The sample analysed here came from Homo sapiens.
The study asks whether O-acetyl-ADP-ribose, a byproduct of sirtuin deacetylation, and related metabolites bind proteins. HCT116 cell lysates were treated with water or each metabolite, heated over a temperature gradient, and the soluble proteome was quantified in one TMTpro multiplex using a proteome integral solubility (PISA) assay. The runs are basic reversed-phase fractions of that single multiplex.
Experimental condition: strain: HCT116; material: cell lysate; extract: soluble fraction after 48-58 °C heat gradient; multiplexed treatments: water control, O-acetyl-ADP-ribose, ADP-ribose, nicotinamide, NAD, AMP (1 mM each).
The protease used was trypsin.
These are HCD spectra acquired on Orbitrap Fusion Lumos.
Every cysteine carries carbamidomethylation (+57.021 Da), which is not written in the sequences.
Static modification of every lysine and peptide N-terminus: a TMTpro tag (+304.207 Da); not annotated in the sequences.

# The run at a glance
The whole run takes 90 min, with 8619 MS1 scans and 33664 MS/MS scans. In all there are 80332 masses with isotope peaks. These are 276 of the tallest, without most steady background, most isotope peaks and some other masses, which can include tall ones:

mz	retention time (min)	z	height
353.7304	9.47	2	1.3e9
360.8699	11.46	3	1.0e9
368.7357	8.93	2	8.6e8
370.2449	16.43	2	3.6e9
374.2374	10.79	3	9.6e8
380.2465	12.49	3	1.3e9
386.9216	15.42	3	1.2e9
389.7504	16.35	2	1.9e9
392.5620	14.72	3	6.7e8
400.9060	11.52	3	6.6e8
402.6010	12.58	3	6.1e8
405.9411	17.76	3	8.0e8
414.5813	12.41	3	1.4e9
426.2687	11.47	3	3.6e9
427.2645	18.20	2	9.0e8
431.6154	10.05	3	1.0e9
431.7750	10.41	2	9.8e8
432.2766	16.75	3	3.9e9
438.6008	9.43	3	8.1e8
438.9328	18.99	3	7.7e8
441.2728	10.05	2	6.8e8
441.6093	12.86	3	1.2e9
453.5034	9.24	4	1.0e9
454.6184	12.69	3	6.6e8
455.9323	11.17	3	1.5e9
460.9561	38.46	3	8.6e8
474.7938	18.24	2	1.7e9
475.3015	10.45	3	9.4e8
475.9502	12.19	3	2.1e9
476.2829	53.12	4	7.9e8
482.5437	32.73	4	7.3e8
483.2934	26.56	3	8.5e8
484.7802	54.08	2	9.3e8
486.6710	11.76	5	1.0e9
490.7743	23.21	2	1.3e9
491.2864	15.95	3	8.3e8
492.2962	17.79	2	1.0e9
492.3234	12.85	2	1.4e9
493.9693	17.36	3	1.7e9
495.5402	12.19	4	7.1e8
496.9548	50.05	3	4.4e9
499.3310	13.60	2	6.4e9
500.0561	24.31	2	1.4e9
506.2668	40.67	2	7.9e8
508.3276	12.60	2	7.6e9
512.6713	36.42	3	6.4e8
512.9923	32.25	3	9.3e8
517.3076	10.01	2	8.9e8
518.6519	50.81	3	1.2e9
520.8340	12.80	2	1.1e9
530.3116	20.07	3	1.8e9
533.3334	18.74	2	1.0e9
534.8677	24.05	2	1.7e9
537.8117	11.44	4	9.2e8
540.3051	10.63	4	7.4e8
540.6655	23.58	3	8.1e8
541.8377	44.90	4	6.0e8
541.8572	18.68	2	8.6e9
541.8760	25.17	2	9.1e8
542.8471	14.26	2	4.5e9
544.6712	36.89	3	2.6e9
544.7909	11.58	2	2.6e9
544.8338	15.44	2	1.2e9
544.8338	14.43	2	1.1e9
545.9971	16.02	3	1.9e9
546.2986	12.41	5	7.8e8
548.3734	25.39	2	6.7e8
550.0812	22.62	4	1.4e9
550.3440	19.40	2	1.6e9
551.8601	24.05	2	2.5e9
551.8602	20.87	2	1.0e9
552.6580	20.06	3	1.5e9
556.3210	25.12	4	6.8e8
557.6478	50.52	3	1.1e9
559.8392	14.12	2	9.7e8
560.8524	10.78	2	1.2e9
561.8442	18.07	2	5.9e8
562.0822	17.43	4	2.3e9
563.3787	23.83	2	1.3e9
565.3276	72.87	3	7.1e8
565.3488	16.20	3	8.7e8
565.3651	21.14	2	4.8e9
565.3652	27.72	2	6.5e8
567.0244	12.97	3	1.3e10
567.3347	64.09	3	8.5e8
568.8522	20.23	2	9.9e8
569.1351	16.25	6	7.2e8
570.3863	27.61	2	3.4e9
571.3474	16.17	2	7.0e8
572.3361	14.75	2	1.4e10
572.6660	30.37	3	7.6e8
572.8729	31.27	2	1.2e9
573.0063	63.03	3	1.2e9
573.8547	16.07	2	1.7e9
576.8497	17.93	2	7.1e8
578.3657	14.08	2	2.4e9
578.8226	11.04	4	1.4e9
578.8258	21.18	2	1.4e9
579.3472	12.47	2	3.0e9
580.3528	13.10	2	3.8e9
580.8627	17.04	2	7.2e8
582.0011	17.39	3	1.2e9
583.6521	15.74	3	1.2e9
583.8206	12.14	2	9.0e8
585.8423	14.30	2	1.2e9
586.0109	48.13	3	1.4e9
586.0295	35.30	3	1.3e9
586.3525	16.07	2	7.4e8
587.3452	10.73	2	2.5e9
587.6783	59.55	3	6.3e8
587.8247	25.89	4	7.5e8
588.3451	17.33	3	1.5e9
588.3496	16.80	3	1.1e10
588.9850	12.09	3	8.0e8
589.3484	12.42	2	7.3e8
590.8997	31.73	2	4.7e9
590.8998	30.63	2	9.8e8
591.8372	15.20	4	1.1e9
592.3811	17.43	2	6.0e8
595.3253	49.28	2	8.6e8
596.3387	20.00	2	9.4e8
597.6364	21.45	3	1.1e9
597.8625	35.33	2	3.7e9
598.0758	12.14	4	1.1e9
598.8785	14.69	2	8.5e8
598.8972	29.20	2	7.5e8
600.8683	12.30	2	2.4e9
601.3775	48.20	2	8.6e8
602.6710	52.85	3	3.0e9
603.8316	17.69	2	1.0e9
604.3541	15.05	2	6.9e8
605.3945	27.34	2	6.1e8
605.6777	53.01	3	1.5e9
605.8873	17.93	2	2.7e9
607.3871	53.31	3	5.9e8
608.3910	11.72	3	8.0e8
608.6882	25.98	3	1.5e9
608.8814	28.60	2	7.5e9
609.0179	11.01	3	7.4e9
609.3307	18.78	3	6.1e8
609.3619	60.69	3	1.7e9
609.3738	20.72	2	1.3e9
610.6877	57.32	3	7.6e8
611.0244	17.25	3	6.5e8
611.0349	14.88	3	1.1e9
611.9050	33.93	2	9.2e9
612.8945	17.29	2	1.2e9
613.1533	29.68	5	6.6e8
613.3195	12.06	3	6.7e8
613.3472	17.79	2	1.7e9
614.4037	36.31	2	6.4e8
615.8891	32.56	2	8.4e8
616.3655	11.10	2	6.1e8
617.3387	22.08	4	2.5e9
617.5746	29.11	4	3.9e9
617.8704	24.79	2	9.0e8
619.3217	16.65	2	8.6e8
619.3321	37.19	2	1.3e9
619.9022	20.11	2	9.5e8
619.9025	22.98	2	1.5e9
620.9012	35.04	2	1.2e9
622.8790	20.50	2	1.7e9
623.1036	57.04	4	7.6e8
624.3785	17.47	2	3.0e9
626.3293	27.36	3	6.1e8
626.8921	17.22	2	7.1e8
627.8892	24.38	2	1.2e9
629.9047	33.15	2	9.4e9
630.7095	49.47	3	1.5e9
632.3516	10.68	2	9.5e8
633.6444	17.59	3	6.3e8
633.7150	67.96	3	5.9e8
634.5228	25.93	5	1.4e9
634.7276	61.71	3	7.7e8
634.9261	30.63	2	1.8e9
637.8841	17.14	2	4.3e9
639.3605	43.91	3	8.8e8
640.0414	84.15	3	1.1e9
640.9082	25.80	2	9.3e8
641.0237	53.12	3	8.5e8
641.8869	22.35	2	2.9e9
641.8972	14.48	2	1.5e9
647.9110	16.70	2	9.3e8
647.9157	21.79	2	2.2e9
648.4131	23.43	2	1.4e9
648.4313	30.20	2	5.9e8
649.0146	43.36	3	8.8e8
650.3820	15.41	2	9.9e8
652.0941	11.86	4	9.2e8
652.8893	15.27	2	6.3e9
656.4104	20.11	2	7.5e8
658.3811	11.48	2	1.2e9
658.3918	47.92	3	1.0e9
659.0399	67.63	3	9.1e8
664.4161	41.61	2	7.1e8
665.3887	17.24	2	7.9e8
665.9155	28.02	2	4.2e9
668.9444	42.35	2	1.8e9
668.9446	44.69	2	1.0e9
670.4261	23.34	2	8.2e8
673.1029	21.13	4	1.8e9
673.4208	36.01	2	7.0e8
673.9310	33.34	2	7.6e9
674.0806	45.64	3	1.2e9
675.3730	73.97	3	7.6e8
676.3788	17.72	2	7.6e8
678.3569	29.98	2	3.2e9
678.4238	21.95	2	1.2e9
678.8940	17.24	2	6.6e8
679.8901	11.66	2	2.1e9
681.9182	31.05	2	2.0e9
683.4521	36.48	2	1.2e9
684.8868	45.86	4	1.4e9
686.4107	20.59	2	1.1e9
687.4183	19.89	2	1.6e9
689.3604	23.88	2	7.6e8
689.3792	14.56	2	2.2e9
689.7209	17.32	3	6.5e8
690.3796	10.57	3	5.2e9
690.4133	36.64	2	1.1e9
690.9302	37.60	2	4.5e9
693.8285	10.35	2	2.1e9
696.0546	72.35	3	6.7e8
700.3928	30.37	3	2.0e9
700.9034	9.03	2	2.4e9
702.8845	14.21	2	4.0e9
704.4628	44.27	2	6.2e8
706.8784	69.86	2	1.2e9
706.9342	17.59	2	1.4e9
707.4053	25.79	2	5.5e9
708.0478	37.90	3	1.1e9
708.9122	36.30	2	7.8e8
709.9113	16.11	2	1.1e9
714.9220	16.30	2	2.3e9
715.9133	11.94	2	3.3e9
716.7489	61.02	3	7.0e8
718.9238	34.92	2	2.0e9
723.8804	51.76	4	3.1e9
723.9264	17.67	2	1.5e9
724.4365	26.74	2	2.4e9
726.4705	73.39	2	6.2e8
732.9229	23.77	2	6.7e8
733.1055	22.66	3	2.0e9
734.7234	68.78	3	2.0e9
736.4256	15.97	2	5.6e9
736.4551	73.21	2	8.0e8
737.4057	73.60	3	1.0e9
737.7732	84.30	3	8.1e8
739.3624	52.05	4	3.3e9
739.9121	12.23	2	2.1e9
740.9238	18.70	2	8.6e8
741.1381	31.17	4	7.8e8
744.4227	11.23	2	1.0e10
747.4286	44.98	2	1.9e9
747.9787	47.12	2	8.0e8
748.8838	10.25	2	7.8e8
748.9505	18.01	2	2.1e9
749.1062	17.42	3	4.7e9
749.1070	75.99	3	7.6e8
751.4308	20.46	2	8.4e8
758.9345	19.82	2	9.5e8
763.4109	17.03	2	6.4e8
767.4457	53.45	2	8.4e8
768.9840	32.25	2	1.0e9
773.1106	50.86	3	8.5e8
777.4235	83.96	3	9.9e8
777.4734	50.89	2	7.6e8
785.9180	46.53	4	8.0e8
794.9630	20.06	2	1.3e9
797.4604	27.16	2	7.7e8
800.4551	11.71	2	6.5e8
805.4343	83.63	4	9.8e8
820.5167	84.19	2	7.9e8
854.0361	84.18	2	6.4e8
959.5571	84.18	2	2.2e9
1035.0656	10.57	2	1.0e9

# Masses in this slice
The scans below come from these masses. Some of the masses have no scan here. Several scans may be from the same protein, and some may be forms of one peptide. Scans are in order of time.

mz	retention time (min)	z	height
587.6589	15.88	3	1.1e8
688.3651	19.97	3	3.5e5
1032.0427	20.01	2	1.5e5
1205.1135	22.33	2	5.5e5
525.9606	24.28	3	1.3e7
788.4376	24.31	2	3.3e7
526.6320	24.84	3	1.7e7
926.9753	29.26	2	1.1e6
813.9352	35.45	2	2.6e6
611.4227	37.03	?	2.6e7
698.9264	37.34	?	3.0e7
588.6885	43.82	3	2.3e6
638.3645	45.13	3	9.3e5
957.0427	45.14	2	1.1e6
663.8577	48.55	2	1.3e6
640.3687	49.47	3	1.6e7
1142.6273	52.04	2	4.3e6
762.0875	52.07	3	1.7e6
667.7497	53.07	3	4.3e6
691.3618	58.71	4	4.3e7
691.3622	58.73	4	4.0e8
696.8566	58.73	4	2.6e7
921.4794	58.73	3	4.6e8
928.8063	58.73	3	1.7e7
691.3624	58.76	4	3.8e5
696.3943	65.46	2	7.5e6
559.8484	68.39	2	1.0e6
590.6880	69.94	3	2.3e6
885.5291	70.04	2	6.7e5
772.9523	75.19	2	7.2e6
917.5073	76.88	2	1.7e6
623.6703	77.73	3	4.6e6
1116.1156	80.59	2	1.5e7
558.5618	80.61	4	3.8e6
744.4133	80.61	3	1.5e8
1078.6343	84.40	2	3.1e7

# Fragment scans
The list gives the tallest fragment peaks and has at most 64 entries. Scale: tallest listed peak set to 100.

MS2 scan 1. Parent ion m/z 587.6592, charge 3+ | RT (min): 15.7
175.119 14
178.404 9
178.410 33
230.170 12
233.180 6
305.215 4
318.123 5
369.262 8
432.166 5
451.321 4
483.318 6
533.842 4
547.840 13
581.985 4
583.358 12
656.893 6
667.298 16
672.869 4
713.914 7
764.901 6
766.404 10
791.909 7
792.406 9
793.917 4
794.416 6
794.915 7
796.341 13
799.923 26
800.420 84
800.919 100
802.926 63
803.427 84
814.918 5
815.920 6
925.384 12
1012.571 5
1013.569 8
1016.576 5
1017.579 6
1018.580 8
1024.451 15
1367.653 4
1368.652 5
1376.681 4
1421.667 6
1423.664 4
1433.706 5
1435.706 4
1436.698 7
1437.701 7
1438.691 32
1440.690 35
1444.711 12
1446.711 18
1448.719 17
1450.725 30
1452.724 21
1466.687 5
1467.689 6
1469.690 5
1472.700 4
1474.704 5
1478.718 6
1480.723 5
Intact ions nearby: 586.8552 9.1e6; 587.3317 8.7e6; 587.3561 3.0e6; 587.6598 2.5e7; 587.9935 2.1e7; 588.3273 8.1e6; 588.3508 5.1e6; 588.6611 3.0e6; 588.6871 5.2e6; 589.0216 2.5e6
ID: KVEEAFNCR
Estimated probability: 0.99
Alternative assignments: none in contention
Protein: Thimet oligopeptidase (THOP1, P52888)
Explained peaks: 175.119: y1; 667.298: y5; 796.341: y6; 925.384: y7; 1024.451: y8; 369.262: b1(2+); 483.318: b3(2+); 547.840: b4(2+); 583.358: b5(2+); 656.893: b6(2+); 713.914: b7(2+); 318.123: y2-NH3; 432.166: y3-NH3; 581.985: precursor-NH3(3+); 305.215: cleaved tag

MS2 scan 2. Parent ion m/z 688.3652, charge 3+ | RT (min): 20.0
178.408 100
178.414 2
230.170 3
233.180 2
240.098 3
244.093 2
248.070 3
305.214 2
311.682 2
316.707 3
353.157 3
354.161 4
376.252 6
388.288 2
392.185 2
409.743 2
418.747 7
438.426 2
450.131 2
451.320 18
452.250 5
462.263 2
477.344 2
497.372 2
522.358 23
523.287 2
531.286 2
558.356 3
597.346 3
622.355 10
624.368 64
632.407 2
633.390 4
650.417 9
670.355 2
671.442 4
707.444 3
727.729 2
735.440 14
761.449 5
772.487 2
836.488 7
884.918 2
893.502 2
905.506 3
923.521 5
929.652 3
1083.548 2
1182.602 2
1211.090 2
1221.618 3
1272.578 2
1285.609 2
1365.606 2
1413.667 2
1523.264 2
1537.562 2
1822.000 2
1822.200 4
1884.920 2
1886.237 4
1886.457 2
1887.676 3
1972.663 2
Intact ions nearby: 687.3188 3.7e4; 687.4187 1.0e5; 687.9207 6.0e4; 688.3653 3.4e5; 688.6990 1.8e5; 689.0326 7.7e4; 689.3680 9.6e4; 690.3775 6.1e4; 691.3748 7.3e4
ID: M(ox)LGITSCSDQQAK
Estimated probability: 0.99
Alternative assignments: none in contention
Protein: Isoform 8 of Dermokine (DMKN, Q6E0U4-8)
Explained peaks: 451.320: y1; 522.358: y2; 650.417: y3; 893.502: y5; 452.250: b1; 622.355: b3; 735.440: b4; 836.488: b5; 923.521: b6; 1083.548: b7; 1285.609: b9; 1413.667: b10; 632.407: y3-H2O; 633.390: y3-NH3; 761.449: y4-NH3; 558.356: b3-CH4SO; 671.442: b4-CH4SO; 772.487: b5-CH4SO; 905.506: b6-H2O; 1221.618: b9-CH4SO; 707.444: a4; 450.131: internal SCSD; 305.214: cleaved tag

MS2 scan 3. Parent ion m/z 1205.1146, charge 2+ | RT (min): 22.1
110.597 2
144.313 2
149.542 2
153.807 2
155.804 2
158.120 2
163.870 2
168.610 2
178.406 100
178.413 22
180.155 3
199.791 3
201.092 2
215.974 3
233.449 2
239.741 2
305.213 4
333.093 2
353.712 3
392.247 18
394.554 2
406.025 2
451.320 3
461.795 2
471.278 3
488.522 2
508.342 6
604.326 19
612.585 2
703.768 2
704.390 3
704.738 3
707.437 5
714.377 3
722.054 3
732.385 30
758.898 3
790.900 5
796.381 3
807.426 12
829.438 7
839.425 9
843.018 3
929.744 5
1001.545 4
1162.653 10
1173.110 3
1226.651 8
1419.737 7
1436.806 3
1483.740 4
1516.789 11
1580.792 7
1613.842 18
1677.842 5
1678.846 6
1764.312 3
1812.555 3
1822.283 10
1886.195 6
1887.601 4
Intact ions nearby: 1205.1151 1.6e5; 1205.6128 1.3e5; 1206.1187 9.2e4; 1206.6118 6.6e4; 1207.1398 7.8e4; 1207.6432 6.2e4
ID: SPDQPPPCPQFM(ox)AQGK
Estimated probability: 0.99
Alternative assignments: none in contention
Protein: Isoform Gamma of Paxillin (PXN, P49023-3)
Explained peaks: 451.320: y1; 508.342: y2; 707.437: y4; 1001.545: y6; 1226.651: y8; 1483.740: y10; 1580.792: y11; 790.900: y11(2+); 1677.842: y12; 839.425: y12(2+); 392.247: b1; 604.326: b3; 732.385: b4; 829.438: b5; 1162.653: y8-CH4SO; 1419.737: y10-CH4SO; 1516.789: y11-CH4SO; 758.898: y11-CH4SO(2+); 1613.842: y12-CH4SO; 807.426: y12-CH4SO(2+); 714.377: b4-H2O; 704.390: a4; 1173.110: precursor-CH4SO(2+); 305.213: cleaved tag; 1678.846: y12 M+1

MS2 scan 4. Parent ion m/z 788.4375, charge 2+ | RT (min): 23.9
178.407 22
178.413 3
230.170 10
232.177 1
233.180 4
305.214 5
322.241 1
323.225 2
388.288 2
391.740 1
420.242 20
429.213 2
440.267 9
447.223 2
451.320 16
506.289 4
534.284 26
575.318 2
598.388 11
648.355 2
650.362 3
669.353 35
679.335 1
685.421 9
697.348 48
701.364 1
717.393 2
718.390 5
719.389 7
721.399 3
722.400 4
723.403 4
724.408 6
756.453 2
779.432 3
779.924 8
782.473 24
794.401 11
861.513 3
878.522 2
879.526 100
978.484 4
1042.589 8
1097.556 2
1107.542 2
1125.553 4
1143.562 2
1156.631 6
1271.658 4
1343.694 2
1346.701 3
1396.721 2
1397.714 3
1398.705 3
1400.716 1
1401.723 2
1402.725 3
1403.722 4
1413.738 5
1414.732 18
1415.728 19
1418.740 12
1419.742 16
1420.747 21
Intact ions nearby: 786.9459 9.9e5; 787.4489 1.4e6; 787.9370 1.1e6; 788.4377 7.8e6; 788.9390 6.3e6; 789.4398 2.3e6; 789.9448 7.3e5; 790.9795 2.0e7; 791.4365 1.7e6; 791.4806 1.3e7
ID: DNYPPSFK
Estimated probability: 0.99
Alternative assignments: none in contention
Protein: Plasma alpha-L-fucosidase (FUCA2, Q9BTY2)
Explained peaks: 451.320: y1; 598.388: y2; 685.421: y3; 782.473: y4; 391.740: y4(2+); 879.526: y5; 440.267: y5(2+); 1042.589: y6; 1156.631: y7; 420.242: b1; 534.284: b2; 697.348: b3; 794.401: b4; 978.484: b6; 1125.553: b7; 861.513: y5-H2O; 679.335: b3-H2O; 1107.542: b7-H2O; 506.289: a2; 669.353: a3; 1097.556: a7; 779.432: precursor-H2O(2+); 779.924: precursor-NH3(2+); 429.213: internal PPSF; 305.214: cleaved tag

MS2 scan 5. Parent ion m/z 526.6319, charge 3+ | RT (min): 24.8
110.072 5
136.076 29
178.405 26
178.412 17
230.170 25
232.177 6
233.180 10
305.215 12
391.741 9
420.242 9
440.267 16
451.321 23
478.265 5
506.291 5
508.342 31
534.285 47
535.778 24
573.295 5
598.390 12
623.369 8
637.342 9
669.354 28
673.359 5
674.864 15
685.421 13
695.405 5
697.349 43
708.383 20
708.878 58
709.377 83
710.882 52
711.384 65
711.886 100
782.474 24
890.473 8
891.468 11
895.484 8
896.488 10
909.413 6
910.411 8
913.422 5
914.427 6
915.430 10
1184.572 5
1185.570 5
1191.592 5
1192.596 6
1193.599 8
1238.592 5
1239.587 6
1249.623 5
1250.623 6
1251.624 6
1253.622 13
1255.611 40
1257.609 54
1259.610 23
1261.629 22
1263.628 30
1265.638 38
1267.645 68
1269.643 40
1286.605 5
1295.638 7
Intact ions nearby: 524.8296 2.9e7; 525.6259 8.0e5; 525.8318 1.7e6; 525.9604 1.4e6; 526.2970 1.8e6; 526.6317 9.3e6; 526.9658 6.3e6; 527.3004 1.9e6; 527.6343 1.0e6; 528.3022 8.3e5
ID: DNYPPSFK with an M+2 precursor
Estimated probability: 0.99
Alternative assignments: none in contention
Protein: Plasma alpha-L-fucosidase (FUCA2, Q9BTY2)
Explained peaks: 451.321: y1; 598.390: y2; 685.421: y3; 782.474: y4; 391.741: y4(2+); 440.267: y5(2+); 420.242: b1; 534.285: b2; 697.349: b3; 506.291: a2; 669.354: a3; 136.076: Imm-Y; 305.215: cleaved tag

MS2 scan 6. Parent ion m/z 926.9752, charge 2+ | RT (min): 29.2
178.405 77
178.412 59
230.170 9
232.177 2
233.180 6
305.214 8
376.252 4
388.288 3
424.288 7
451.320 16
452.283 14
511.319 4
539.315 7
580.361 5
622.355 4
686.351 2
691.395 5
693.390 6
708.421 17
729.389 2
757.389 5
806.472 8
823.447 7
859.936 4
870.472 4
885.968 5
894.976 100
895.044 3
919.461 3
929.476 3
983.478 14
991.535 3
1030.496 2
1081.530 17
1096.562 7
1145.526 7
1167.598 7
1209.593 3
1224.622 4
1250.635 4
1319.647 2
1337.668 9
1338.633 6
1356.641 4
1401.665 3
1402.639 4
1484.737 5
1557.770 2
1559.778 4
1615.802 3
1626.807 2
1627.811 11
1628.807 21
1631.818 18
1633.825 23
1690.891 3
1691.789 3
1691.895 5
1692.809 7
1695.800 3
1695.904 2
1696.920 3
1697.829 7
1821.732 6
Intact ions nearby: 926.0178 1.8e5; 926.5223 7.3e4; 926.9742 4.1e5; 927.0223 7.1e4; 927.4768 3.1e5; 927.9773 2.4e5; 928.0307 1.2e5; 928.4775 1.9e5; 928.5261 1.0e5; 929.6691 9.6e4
ID: FSM(ox)ALCDQEK
Estimated probability: 0.99
Alternative assignments: none in contention
Protein: Cytosolic phospholipase A2 (PLA2G4A, P47712)
Explained peaks: 451.320: y1; 580.361: y2; 708.421: y3; 823.447: y4; 983.478: y5; 1096.562: y6; 1167.598: y7; 1401.665: y9; 452.283: b1; 539.315: b2; 686.351: b3; 757.389: b4; 870.472: b5; 1030.496: b6; 1145.526: b7; 1402.639: b9; 691.395: y3-NH3; 1250.635: y8-CH4SO; 1337.668: y9-CH4SO; 622.355: b3-CH4SO; 693.390: b4-CH4SO; 806.472: b5-CH4SO; 1081.530: b7-CH4SO; 1209.593: b8-CH4SO; 1338.633: b9-CH4SO; 424.288: a1; 511.319: a2; 729.389: a4; 894.976: precursor-CH4SO(2+); 305.214: cleaved tag

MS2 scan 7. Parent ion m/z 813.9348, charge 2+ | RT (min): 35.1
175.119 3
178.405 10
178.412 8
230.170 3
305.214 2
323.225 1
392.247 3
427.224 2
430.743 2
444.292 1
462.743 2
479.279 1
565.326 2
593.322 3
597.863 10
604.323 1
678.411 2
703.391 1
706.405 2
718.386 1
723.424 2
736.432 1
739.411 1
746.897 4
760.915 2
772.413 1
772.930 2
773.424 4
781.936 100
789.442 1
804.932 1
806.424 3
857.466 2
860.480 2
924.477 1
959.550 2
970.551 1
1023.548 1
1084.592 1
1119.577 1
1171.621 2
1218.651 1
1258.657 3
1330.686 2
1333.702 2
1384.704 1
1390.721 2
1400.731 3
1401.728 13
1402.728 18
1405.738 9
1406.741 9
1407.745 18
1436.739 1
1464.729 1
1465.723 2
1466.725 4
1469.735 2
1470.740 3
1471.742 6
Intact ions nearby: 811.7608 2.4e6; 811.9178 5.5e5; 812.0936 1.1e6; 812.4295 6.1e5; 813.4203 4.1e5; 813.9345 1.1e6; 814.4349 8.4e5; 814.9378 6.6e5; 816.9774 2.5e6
ID: SSNLM(ox)AVCVLGR
Estimated probability: 0.90
Alternative assignments: none in contention
Protein: Insulin-degrading enzyme (IDE, P14735)
Explained peaks: 175.119: y1; 444.292: y4; 604.323: y5; 703.391: y6; 392.247: b1; 479.279: b2; 593.322: b3; 706.405: b4; 924.477: b6; 1023.548: b7; 857.466: y8-CH4SO; 970.551: y9-CH4SO; 1084.592: y10-CH4SO; 1171.621: y11-CH4SO; 789.442: b5-CH4SO; 860.480: b6-CH4SO; 959.550: b7-CH4SO; 1119.577: b8-CH4SO; 1218.651: b9-CH4SO; 565.326: a3; 678.411: a4; 781.936: precursor-CH4SO(2+); 804.932: precursor-H2O(2+); 305.214: cleaved tag

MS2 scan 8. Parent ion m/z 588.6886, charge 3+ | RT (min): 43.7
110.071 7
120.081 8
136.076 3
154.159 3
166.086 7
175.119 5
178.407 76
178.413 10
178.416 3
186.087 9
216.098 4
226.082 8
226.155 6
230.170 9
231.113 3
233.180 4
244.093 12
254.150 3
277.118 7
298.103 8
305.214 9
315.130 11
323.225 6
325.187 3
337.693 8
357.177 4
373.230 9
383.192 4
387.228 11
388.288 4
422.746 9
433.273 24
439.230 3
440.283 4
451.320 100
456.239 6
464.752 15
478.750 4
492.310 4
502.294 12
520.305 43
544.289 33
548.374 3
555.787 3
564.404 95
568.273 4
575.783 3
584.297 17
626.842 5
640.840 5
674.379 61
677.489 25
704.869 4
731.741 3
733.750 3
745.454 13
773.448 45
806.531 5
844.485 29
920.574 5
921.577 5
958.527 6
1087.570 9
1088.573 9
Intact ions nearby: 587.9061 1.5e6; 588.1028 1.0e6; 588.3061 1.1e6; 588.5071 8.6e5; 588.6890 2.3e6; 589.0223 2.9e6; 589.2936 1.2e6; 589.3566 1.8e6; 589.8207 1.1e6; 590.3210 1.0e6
ID: QSPGVANELLK
Estimated probability: 0.99
Alternative assignments: none in contention
Protein: NBAS subunit of NRZ tethering complex (NBAS, A2RRP1)
Explained peaks: 451.320: y1; 564.404: y2; 677.489: y3; 806.531: y4; 920.574: y5; 433.273: b1; 520.305: b2; 674.379: b4; 773.448: b5; 844.485: b6; 958.527: b7; 1087.570: b8; 502.294: b2-H2O; 492.310: a2; 745.454: a5; 186.087: internal AN; 216.098: internal NE-CO; 226.082: internal NE-H2O; 244.093: internal NE; 254.150: internal PGV; 315.130: internal ANE; 325.187: internal PGVA; 357.177: internal NEL; 439.230: internal PGVAN; 568.273: internal PGVANE; 305.214: cleaved tag; 921.577: y5 M+1; 1088.573: b8 M+1

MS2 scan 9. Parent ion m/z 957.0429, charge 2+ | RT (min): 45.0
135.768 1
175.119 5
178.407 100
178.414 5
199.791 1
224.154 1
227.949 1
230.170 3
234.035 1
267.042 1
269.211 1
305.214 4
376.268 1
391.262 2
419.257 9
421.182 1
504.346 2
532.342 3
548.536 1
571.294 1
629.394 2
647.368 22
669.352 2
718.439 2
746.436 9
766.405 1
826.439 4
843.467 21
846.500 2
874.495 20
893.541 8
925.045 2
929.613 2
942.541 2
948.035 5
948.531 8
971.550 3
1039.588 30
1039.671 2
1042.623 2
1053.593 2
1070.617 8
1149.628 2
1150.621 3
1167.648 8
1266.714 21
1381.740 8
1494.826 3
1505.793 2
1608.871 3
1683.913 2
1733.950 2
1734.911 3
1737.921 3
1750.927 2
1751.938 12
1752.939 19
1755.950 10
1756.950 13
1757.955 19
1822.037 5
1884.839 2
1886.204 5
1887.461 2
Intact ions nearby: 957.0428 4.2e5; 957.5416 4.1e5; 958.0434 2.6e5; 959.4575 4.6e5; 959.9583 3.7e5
ID: NLDVQPVPGSGSALVR
Estimated probability: 0.99
Alternative assignments: none in contention
Protein: HMG domain-containing protein 3 (HMGXB3, Q12766)
Explained peaks: 175.119: y1; 843.467: y9; 942.541: y10; 1039.588: y11; 1266.714: y13; 1381.740: y14; 1494.826: y15; 419.257: b1; 532.342: b2; 647.368: b3; 746.436: b4; 874.495: b5; 971.550: b6; 1070.617: b7; 826.439: y9-NH3; 1149.628: y12-H2O; 1053.593: b7-NH3; 391.262: a1; 504.346: a2; 718.439: a4; 846.500: a5; 1042.623: a7; 948.035: precursor-H2O(2+); 948.531: precursor-NH3(2+); 305.214: cleaved tag

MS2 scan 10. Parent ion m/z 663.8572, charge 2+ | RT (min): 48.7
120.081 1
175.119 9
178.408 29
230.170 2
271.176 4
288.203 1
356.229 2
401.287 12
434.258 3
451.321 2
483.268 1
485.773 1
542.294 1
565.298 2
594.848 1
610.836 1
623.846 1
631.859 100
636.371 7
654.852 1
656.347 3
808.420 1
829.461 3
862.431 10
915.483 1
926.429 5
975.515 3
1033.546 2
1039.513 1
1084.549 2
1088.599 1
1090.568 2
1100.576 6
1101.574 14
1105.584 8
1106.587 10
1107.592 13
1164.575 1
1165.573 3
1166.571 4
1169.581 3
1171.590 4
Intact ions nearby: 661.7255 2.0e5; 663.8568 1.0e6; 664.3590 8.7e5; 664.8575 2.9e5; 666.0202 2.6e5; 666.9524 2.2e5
ID: EMVM(ox)DILR
Estimated probability: 0.95
Alternative assignments: EM(ox)VMDILR (prob. 0.05)
Protein: Far upstream element-binding protein 2 (KHSRP, Q92945)
Explained peaks, taking the likeliest candidate: 175.119: y1; 288.203: y2; 401.287: y3; 434.258: b1; 565.298: b2; 926.429: b5; 1039.513: b6; 271.176: y2-NH3; 829.461: y7-CH4SO; 862.431: b5-CH4SO; 975.515: b6-CH4SO; 1088.599: b7-CH4SO; 636.371: a3; 631.859: precursor-CH4SO(2+); 654.852: precursor-H2O(2+)

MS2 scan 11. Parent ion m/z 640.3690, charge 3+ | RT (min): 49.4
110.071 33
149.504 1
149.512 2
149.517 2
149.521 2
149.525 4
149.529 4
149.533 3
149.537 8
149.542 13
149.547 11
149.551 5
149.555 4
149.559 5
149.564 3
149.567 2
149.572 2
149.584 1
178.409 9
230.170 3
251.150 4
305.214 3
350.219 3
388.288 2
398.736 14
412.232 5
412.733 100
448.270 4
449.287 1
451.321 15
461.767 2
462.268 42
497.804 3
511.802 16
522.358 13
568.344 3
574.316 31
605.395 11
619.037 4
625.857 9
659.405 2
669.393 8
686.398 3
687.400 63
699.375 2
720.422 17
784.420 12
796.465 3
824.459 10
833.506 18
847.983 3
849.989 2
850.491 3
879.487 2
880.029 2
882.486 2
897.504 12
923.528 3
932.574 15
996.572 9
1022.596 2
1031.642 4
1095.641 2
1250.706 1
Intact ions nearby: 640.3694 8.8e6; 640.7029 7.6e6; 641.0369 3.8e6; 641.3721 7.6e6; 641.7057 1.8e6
ID: PGDLHVVLDM(ox)AK
Estimated probability: 0.99
Alternative assignments: none in contention
Protein: Pre-rRNA-processing protein TSR1 homolog (TSR1, Q2NL82)
Explained peaks: 451.321: y1; 522.358: y2; 669.393: y3; 784.420: y4; 897.504: y5; 996.572: y6; 1095.641: y7; 574.316: b3; 687.400: b4; 824.459: b5; 412.733: b5(2+); 923.528: b6; 462.268: b6(2+); 1022.596: b7; 511.802: b7(2+); 568.344: b8(2+); 1250.706: b9; 625.857: b9(2+); 699.375: b10(2+); 605.395: y3-CH4SO; 720.422: y4-CH4SO; 833.506: y5-CH4SO; 879.487: y5-H2O; 932.574: y6-CH4SO; 1031.642: y7-CH4SO; 659.405: a4; 796.465: a5; 619.037: precursor-CH4SO(3+); 251.150: internal LH; 350.219: internal LHV; 449.287: internal LHVV; 110.071: Imm-H; 305.214: cleaved tag

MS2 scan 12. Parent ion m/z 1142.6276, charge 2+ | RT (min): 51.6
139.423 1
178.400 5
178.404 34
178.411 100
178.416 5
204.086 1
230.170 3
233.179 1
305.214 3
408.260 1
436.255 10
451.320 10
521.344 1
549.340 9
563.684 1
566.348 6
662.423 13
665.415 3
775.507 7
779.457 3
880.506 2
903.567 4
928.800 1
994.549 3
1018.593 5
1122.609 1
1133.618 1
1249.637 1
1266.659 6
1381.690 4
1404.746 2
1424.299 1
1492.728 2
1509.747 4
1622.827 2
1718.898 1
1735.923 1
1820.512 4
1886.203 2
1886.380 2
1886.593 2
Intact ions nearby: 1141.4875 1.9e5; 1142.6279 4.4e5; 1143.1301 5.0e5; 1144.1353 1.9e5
ID: MILIQDGSQNTNVDK
Estimated probability: 0.99
Alternative assignments: none in contention
Protein: Far upstream element-binding protein 2 (KHSRP, Q92945)
Explained peaks: 451.320: y1; 566.348: y2; 665.415: y3; 779.457: y4; 880.506: y5; 994.549: y6; 1122.609: y7; 1266.659: y9; 1381.690: y10; 1509.747: y11; 1622.827: y12; 1735.923: y13; 436.255: b1; 549.340: b2; 662.423: b3; 775.507: b4; 903.567: b5; 1018.593: b6; 1404.746: b10; 1718.898: b13; 1249.637: y9-NH3; 1492.728: y11-NH3; 408.260: a1; 521.344: a2; 1133.618: precursor-H2O(2+); 305.214: cleaved tag

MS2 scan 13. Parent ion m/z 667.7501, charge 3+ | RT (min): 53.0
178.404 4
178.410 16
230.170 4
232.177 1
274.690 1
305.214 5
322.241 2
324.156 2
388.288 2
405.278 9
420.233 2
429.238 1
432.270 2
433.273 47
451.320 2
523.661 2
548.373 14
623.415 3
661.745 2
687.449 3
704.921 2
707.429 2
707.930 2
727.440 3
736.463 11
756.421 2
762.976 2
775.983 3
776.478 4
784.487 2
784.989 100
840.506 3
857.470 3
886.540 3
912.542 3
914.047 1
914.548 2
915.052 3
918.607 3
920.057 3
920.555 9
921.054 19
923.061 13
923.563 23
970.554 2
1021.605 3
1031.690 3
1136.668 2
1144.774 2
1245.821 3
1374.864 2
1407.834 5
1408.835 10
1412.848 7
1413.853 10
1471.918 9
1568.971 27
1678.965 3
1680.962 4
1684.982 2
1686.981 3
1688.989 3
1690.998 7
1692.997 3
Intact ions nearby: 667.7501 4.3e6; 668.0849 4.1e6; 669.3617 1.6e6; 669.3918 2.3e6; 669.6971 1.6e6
ID: QPPETLLTLRPK
Estimated probability: 0.99
Alternative assignments: none in contention
Protein: Up-regulator of cell proliferation (URGCP, Q8TCY9)
Explained peaks: 451.320: y1; 548.373: y2; 274.690: y2(2+); 918.607: y5; 1031.690: y6; 1144.774: y7; 1245.821: y8; 623.415: y8(2+); 1374.864: y9; 1471.918: y10; 736.463: y10(2+); 1568.971: y11; 784.989: y11(2+); 523.661: y11(3+); 433.273: b1; 756.421: b4; 857.470: b5; 970.554: b6; 727.440: b10(2+); 687.449: y3-NH3; 775.983: y11-H2O(2+); 776.478: y11-NH3(2+); 405.278: a1; 661.745: precursor-H2O(3+); 324.156: internal PPE; 305.214: cleaved tag

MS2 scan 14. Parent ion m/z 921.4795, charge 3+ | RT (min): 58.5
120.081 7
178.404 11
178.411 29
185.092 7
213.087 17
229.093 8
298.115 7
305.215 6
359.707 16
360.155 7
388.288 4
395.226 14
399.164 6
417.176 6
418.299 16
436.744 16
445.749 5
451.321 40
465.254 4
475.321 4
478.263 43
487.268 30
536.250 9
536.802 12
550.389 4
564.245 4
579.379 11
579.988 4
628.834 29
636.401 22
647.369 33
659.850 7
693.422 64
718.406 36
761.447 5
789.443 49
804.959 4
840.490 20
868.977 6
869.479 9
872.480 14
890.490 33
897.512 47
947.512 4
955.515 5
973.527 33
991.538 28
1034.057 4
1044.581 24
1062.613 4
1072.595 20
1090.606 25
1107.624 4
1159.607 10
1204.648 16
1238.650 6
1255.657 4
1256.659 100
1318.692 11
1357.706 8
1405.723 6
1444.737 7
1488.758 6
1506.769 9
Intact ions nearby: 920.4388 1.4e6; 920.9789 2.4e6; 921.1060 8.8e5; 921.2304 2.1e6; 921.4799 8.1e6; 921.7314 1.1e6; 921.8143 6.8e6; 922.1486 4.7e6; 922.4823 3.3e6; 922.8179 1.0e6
ID: IGGDAATTVNNSTPDFGFGGQK
Estimated probability: 0.99
Alternative assignments: none in contention
Protein: Far upstream element-binding protein 2 (KHSRP, Q92945)
Explained peaks: 451.321: y1; 579.379: y2; 636.401: y3; 693.422: y4; 840.490: y5; 897.512: y6; 1044.581: y7; 1159.607: y8; 1256.659: y9; 628.834: y9(2+); 1357.706: y10; 1444.737: y11; 418.299: b1; 475.321: b2; 647.369: b4; 718.406: b5; 789.443: b6; 890.490: b7; 991.538: b8; 1090.606: b9; 1204.648: b10; 1318.692: b11; 1405.723: b12; 1506.769: b13; 1238.650: y9-H2O; 872.480: b7-H2O; 973.527: b8-H2O; 1072.595: b9-H2O; 1488.758: b13-H2O; 761.447: a6; 1062.613: a9; 185.092: internal PD-CO; 213.087: internal PD; 229.093: internal NN; 360.155: internal PDF; 417.176: internal NNST; 564.245: internal PDFGF; 120.081: Imm-F; 305.215: cleaved tag

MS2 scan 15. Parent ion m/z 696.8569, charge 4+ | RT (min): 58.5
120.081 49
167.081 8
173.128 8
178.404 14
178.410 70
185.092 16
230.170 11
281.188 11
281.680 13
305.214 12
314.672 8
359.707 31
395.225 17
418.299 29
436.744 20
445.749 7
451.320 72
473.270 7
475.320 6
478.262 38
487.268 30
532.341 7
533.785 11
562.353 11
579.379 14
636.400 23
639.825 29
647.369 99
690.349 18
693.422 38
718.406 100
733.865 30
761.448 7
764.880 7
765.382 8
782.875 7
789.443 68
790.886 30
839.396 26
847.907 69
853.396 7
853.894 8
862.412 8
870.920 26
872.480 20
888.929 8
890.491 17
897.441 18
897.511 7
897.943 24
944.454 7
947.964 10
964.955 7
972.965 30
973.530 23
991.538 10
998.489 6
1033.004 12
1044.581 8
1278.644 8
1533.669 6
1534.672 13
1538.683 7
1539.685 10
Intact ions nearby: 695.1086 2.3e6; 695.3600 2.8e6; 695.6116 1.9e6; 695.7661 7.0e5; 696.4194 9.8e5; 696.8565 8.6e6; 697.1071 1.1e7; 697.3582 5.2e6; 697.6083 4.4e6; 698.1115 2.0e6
Against scan 14, this peptide measures about 21.98 Da heavier. Shared peaks include scan 14's b7, b8, y1, y2, y3, y4, y6 and y7. Moved by the same mass, divided by the ion's charge: scan 14's y9 to 1278.644, y9(2+) to 639.825.
ID: IGGDAATTVNNSTPDFGFGGQK, carrying a sodium ion in place of a proton (+21.982 Da) at an undetermined site
Estimated probability: 0.90
Alternative assignments: none in contention
Protein: Far upstream element-binding protein 2 (KHSRP, Q92945)
Explained peaks: 451.320: y1; 579.379: y2; 636.400: y3; 693.422: y4; 897.511: y6; 1044.581: y7; 1278.644: y9; 639.825: y9(2+); 690.349: y10(2+); 733.865: y11(2+); 790.886: y12(2+); 847.907: y13(2+); 897.441: y14(2+); 947.964: y15(2+); 998.489: y16(2+); 418.299: b1; 475.320: b2; 532.341: b3; 647.369: b4; 718.406: b5; 789.443: b6; 890.491: b7; 991.538: b8; 562.353: y2-NH3; 281.680: y2-NH3(2+); 839.396: y13-NH3(2+); 888.929: y14-NH3(2+); 872.480: b7-H2O; 973.530: b8-H2O; 761.448: a6; 120.081: Imm-F; 305.214: cleaved tag; 897.943: y14(2+) M+1

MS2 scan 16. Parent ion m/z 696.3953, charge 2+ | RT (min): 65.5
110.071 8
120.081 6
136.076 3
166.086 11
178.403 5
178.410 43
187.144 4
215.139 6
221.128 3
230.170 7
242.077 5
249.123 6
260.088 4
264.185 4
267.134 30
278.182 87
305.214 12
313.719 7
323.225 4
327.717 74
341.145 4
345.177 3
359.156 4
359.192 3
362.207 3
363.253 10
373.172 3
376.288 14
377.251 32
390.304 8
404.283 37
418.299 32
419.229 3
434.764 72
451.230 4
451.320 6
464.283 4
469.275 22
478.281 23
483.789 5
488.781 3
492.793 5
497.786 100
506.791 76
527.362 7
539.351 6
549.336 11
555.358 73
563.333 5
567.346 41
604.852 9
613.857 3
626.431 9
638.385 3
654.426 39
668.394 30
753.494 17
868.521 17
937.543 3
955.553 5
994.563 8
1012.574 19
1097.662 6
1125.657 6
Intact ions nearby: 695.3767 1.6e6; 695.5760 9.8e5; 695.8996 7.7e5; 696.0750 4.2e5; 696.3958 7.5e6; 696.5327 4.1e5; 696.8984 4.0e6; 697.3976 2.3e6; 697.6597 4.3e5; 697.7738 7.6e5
ID: IHVVDSGLTF
Estimated probability: 0.99
Alternative assignments: none in contention
Protein: Cytosolic phospholipase A2 (PLA2G4A, P47712)
Explained peaks: 166.086: y1; 267.134: y2; 418.299: b1; 555.358: b2; 654.426: b3; 753.494: b4; 868.521: b5; 434.764: b5(2+); 955.553: b6; 478.281: b6(2+); 1012.574: b7; 506.791: b7(2+); 1125.657: b8; 563.333: b8(2+); 613.857: b9(2+); 249.123: y2-H2O; 362.207: y3-H2O; 419.229: y4-H2O; 937.543: b6-H2O; 469.275: b6-H2O(2+); 994.563: b7-H2O; 497.786: b7-H2O(2+); 604.852: b9-H2O(2+); 390.304: a1; 527.362: a2; 626.431: a3; 1097.662: a8; 187.144: internal LT-CO; 215.139: internal LT; 242.077: internal DSG-H2O; 260.088: internal DSG; 359.156: internal VDSG; 359.192: internal SGLT; 373.172: internal DSGL; 451.230: internal HVVD; 110.071: Imm-H; 120.081: Imm-F; 305.214: cleaved tag

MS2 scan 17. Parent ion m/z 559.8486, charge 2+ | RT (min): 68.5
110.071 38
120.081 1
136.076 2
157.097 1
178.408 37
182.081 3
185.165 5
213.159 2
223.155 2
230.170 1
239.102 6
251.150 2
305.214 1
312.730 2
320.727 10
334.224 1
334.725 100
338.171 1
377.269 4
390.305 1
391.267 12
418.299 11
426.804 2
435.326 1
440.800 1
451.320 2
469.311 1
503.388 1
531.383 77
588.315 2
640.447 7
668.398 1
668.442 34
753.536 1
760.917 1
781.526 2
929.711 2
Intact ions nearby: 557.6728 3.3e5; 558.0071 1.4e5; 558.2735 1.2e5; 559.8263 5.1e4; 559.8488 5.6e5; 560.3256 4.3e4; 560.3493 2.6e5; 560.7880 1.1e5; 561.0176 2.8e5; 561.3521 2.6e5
ID: LLHIVGY
Estimated probability: 0.99
Alternative assignments: none in contention
Protein: Pre-rRNA-processing protein TSR1 homolog (TSR1, Q2NL82)
Explained peaks: 182.081: y1; 239.102: y2; 338.171: y3; 588.315: y5; 418.299: b1; 531.383: b2; 668.442: b3; 781.526: b4; 391.267: b4(2+); 440.800: b5(2+); 469.311: b6(2+); 390.305: a1; 503.388: a2; 640.447: a3; 753.536: a4; 157.097: internal VG; 185.165: internal IV-CO; 213.159: internal IV; 223.155: internal LH-CO; 251.150: internal LH; 110.071: Imm-H; 136.076: Imm-Y; 305.214: cleaved tag

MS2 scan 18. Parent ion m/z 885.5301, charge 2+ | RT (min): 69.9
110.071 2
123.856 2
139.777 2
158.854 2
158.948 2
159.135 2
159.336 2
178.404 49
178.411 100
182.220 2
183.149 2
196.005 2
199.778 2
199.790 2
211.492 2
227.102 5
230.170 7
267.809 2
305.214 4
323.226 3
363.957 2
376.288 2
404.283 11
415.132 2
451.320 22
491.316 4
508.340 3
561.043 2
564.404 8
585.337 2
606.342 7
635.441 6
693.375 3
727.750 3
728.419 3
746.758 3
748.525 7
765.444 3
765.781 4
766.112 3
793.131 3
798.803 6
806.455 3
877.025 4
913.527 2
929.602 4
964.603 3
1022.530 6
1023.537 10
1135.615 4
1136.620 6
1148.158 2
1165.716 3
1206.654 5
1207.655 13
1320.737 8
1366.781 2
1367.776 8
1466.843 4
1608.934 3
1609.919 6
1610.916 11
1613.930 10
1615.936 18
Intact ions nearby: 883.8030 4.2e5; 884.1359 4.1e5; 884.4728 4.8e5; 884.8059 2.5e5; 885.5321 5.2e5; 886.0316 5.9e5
ID: VSDSLTDLALK
Estimated probability: 0.99
Alternative assignments: none in contention
Protein: Activating signal cointegrator 1 complex subunit 3 (ASCC3, Q8N3C0)
Explained peaks: 451.320: y1; 564.404: y2; 635.441: y3; 748.525: y4; 964.603: y6; 1366.781: y10; 404.283: b1; 491.316: b2; 606.342: b3; 693.375: b4; 806.455: b5; 1022.530: b7; 1135.615: b8; 1206.654: b9; 376.288: a1; 305.214: cleaved tag

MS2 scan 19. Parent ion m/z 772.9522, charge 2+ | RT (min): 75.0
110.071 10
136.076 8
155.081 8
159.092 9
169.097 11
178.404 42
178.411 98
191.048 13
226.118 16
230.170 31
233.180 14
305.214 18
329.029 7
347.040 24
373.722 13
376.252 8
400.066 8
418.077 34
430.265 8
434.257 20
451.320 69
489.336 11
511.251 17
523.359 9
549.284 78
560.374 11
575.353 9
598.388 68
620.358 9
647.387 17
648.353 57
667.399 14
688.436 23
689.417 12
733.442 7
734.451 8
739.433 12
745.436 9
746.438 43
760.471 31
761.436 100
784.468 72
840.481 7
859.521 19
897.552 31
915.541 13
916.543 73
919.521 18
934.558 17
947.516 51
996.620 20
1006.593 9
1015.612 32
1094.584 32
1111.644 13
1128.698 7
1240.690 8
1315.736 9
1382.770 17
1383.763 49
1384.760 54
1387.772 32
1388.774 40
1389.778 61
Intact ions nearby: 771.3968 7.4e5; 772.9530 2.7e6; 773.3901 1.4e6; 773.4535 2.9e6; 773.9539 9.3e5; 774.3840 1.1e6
ID: EDVLWFK
Estimated probability: 0.99
Alternative assignments: none in contention
Protein: Pre-rRNA-processing protein TSR1 homolog (TSR1, Q2NL82)
Explained peaks: 451.320: y1; 598.388: y2; 784.468: y3; 897.552: y4; 996.620: y5; 1111.644: y6; 434.257: b1; 549.284: b2; 648.353: b3; 761.436: b4; 947.516: b5; 1094.584: b6; 620.358: a3; 733.442: a4; 919.521: a5; 159.092: Imm-W; 305.214: cleaved tag

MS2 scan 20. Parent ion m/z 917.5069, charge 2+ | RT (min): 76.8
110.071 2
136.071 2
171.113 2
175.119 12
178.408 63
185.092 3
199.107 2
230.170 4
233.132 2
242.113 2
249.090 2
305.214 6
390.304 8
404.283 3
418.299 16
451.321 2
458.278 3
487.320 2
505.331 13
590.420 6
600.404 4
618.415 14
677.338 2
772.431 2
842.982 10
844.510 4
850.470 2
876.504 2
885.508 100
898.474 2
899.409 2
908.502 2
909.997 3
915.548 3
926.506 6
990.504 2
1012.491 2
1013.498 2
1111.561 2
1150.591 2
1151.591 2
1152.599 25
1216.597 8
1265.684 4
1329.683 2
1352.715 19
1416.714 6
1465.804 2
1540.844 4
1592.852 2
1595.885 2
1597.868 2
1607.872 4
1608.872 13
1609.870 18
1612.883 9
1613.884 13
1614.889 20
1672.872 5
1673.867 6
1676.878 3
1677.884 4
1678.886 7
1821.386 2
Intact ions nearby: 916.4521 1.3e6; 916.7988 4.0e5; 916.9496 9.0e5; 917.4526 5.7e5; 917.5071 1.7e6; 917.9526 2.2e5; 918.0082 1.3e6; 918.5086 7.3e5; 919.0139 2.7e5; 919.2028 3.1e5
ID: ISLPEAM(ox)QLLQDR
Estimated probability: 0.99
Alternative assignments: none in contention
Protein: Pre-rRNA-processing protein TSR1 homolog (TSR1, Q2NL82)
Explained peaks: 175.119: y1; 772.431: y6; 990.504: y8; 1216.597: y10; 1329.683: y11; 1416.714: y12; 418.299: b1; 505.331: b2; 618.415: b3; 844.510: b5; 915.548: b6; 926.506: y8-CH4SO; 1152.599: y10-CH4SO; 1265.684: y11-CH4SO; 1352.715: y12-CH4SO; 487.320: b2-H2O; 600.404: b3-H2O; 390.304: a1; 590.420: a3; 885.508: precursor-CH4SO(2+); 908.502: precursor-H2O(2+); 305.214: cleaved tag

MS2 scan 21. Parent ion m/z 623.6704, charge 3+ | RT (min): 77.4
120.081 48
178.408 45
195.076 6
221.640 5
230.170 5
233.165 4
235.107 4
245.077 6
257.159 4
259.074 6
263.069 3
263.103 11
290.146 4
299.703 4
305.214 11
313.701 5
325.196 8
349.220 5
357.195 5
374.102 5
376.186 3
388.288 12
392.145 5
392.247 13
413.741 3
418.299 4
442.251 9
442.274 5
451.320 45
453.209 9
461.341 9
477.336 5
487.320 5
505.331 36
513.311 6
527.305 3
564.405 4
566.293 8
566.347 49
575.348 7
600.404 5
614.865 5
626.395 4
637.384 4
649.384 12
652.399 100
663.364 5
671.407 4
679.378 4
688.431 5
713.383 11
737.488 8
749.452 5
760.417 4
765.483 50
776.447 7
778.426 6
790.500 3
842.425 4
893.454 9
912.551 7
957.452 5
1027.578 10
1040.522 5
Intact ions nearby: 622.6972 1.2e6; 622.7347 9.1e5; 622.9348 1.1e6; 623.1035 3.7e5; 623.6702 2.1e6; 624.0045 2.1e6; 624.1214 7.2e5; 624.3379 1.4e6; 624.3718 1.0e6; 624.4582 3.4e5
ID: SIFIFDEM(ox)DK
Estimated probability: 0.50
Alternative assignments: SLFLFDEM(ox)DK (prob. 0.50)
Protein: Torsin-1A (TOR1A, O14656) (or a close relative)
Explained peaks, taking the likeliest candidate: 451.320: y1; 566.347: y2; 713.383: y3; 357.195: y3(2+); 842.425: y4; 957.452: y5; 392.247: b1; 505.331: b2; 652.399: b3; 765.483: b4; 912.551: b5; 1027.578: b6; 649.384: y3-CH4SO; 325.196: y3-CH4SO(2+); 778.426: y4-CH4SO; 893.454: y5-CH4SO; 1040.522: y6-CH4SO; 487.320: b2-H2O; 477.336: a2; 737.488: a4; 235.107: internal FD-CO; 245.077: internal DE; 263.069: internal M(ox)D; 263.103: internal FD; 376.186: internal IFD; 392.145: internal FDE; 120.081: Imm-F; 305.214: cleaved tag

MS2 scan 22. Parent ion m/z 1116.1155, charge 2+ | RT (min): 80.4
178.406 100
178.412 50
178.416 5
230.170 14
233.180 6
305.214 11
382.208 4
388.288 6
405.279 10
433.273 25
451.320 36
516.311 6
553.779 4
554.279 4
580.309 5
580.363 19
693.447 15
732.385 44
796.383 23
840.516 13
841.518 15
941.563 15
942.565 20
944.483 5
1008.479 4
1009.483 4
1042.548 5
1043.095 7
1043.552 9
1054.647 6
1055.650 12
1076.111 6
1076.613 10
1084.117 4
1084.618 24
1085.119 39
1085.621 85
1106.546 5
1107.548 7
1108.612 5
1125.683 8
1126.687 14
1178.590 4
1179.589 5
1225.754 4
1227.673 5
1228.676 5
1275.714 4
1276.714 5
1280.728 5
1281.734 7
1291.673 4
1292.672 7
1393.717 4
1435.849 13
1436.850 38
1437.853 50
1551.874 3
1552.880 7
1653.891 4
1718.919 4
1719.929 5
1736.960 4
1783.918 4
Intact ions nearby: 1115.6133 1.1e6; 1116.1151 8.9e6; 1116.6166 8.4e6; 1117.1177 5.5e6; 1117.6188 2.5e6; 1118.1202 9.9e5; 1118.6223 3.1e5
ID: QM(ox)TDPNVALTFLEK
Estimated probability: 0.99
Alternative assignments: none in contention
Protein: 26S proteasome non-ATPase regulatory subunit 13 (PSMD13, Q9UNM6)
Explained peaks: 451.320: y1; 580.363: y2; 693.447: y3; 840.516: y4; 941.563: y5; 1054.647: y6; 1125.683: y7; 1435.849: y10; 433.273: b1; 580.309: b2; 796.383: b4; 1106.546: b7; 516.311: b2-CH4SO; 732.385: b4-CH4SO; 1042.548: b7-CH4SO; 405.279: a1; 1084.117: precursor-CH4SO(2+); 382.208: internal PNVA; 305.214: cleaved tag; 1107.548: b7 M+1

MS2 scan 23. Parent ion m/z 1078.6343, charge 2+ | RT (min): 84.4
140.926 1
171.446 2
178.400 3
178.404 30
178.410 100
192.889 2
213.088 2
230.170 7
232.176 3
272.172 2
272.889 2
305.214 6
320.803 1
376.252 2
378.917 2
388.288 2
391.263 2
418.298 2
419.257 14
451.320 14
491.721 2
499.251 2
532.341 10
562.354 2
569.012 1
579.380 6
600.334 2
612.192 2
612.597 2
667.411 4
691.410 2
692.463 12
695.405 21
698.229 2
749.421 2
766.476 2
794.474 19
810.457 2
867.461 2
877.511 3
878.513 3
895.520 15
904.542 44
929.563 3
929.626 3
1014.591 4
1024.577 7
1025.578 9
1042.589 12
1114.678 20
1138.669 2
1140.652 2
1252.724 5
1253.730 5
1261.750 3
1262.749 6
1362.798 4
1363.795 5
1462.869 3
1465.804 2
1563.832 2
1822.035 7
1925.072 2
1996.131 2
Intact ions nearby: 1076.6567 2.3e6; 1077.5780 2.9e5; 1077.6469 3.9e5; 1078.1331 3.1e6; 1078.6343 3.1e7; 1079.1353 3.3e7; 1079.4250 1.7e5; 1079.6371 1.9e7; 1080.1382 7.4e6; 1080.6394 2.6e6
ID: NLYVTFPIPDLQK
Estimated probability: 0.99
Alternative assignments: none in contention
Protein: Insulin-degrading enzyme (IDE, P14735)
Explained peaks: 451.320: y1; 579.380: y2; 692.463: y3; 904.542: y5; 1114.678: y7; 1261.750: y8; 1362.798: y9; 419.257: b1; 532.341: b2; 695.405: b3; 794.474: b4; 895.520: b5; 1042.589: b6; 1252.724: b8; 562.354: y2-NH3; 877.511: b5-H2O; 1024.577: b6-H2O; 391.263: a1; 667.411: a3; 766.476: a4; 1014.591: a6; 213.088: internal PD; 305.214: cleaved tag; 878.513: b5-H2O M+1; 1025.578: b6-H2O M+1; 1253.730: b8 M+1; 1363.795: y9 M+1

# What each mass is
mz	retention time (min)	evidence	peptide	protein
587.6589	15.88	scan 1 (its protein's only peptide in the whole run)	KVEEAFNCR	THOP1 (rests on one peptide)
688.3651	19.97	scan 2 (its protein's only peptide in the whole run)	M(ox)LGITSCSDQQAK	DMKN (rests on one peptide)
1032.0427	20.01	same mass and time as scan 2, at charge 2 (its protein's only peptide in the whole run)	M(ox)LGITSCSDQQAK	DMKN (rests on one peptide)
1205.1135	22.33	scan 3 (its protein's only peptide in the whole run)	SPDQPPPCPQFM(ox)AQGK	PXN (rests on one peptide)
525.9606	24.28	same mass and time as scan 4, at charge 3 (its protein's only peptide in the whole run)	DNYPPSFK	FUCA2 (rests on one peptide)
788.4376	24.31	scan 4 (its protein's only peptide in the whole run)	DNYPPSFK	FUCA2 (rests on one peptide)
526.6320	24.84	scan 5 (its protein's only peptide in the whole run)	DNYPPSFK with an M+2 precursor	FUCA2 (rests on one peptide)
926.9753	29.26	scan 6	FSM(ox)ALCDQEK	PLA2G4A
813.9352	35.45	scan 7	SSNLM(ox)AVCVLGR	IDE
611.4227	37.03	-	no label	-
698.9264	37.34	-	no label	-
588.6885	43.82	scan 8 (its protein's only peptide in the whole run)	QSPGVANELLK	NBAS (rests on one peptide)
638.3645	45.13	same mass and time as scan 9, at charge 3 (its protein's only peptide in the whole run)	NLDVQPVPGSGSALVR	HMGXB3 (rests on one peptide)
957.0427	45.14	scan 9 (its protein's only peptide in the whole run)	NLDVQPVPGSGSALVR	HMGXB3 (rests on one peptide)
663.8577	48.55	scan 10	EMVM(ox)DILR (site uncertain)	KHSRP
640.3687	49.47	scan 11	PGDLHVVLDM(ox)AK	TSR1
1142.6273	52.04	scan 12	MILIQDGSQNTNVDK	KHSRP
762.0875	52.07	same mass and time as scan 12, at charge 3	MILIQDGSQNTNVDK	KHSRP
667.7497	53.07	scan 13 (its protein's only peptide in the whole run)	QPPETLLTLRPK	URGCP (rests on one peptide)
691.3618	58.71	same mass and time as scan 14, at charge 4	IGGDAATTVNNSTPDFGFGGQK	KHSRP
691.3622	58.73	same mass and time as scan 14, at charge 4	IGGDAATTVNNSTPDFGFGGQK	KHSRP
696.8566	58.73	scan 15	IGGDAATTVNNSTPDFGFGGQK plus a sodium ion in place of a proton (+21.982 Da), site not determined	KHSRP
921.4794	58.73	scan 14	IGGDAATTVNNSTPDFGFGGQK	KHSRP
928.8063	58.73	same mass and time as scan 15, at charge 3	IGGDAATTVNNSTPDFGFGGQK and a sodium ion in place of a proton (+21.982 Da), position not fixed by the fragments	KHSRP
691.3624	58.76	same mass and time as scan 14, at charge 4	IGGDAATTVNNSTPDFGFGGQK	KHSRP
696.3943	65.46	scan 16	IHVVDSGLTF	PLA2G4A
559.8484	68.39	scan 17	LLHIVGY	TSR1
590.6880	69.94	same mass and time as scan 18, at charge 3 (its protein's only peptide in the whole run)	VSDSLTDLALK	ASCC3 (rests on one peptide)
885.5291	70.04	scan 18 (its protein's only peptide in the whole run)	VSDSLTDLALK	ASCC3 (rests on one peptide)
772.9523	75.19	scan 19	EDVLWFK	TSR1
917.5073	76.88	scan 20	ISLPEAM(ox)QLLQDR	TSR1
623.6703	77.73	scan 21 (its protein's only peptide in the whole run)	SIFIFDEM(ox)DK (I or L uncertain)	TOR1A (or a close relative) (rests on one peptide)
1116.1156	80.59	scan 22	QM(ox)TDPNVALTFLEK	PSMD13
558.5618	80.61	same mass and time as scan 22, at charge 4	QM(ox)TDPNVALTFLEK	PSMD13
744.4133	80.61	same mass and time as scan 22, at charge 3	QM(ox)TDPNVALTFLEK	PSMD13
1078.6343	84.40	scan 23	NLYVTFPIPDLQK	IDE

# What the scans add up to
- Scans 6 and 16: 2 peptides of Cytosolic phospholipase A2 (PLA2G4A, P47712). These scans cover residues 146-155 and 545-554 of its 749 residues.
- Scans 7 and 23: 2 peptides of Insulin-degrading enzyme (IDE, P14735). These scans cover residues 250-261 and 312-324 of its 1019 residues.
- Scans 10, 12, 14 and 15: 3 peptides of Far upstream element-binding protein 2 (KHSRP, Q92945). These scans cover residues 88-109, 267-281 and 297-304 of its 711 residues.
- Scans 11, 17, 19 and 20: 4 peptides of Pre-rRNA-processing protein TSR1 homolog (TSR1, Q2NL82). These scans cover residues 94-106, 140-151, 288-294 and 721-727 of its 804 residues.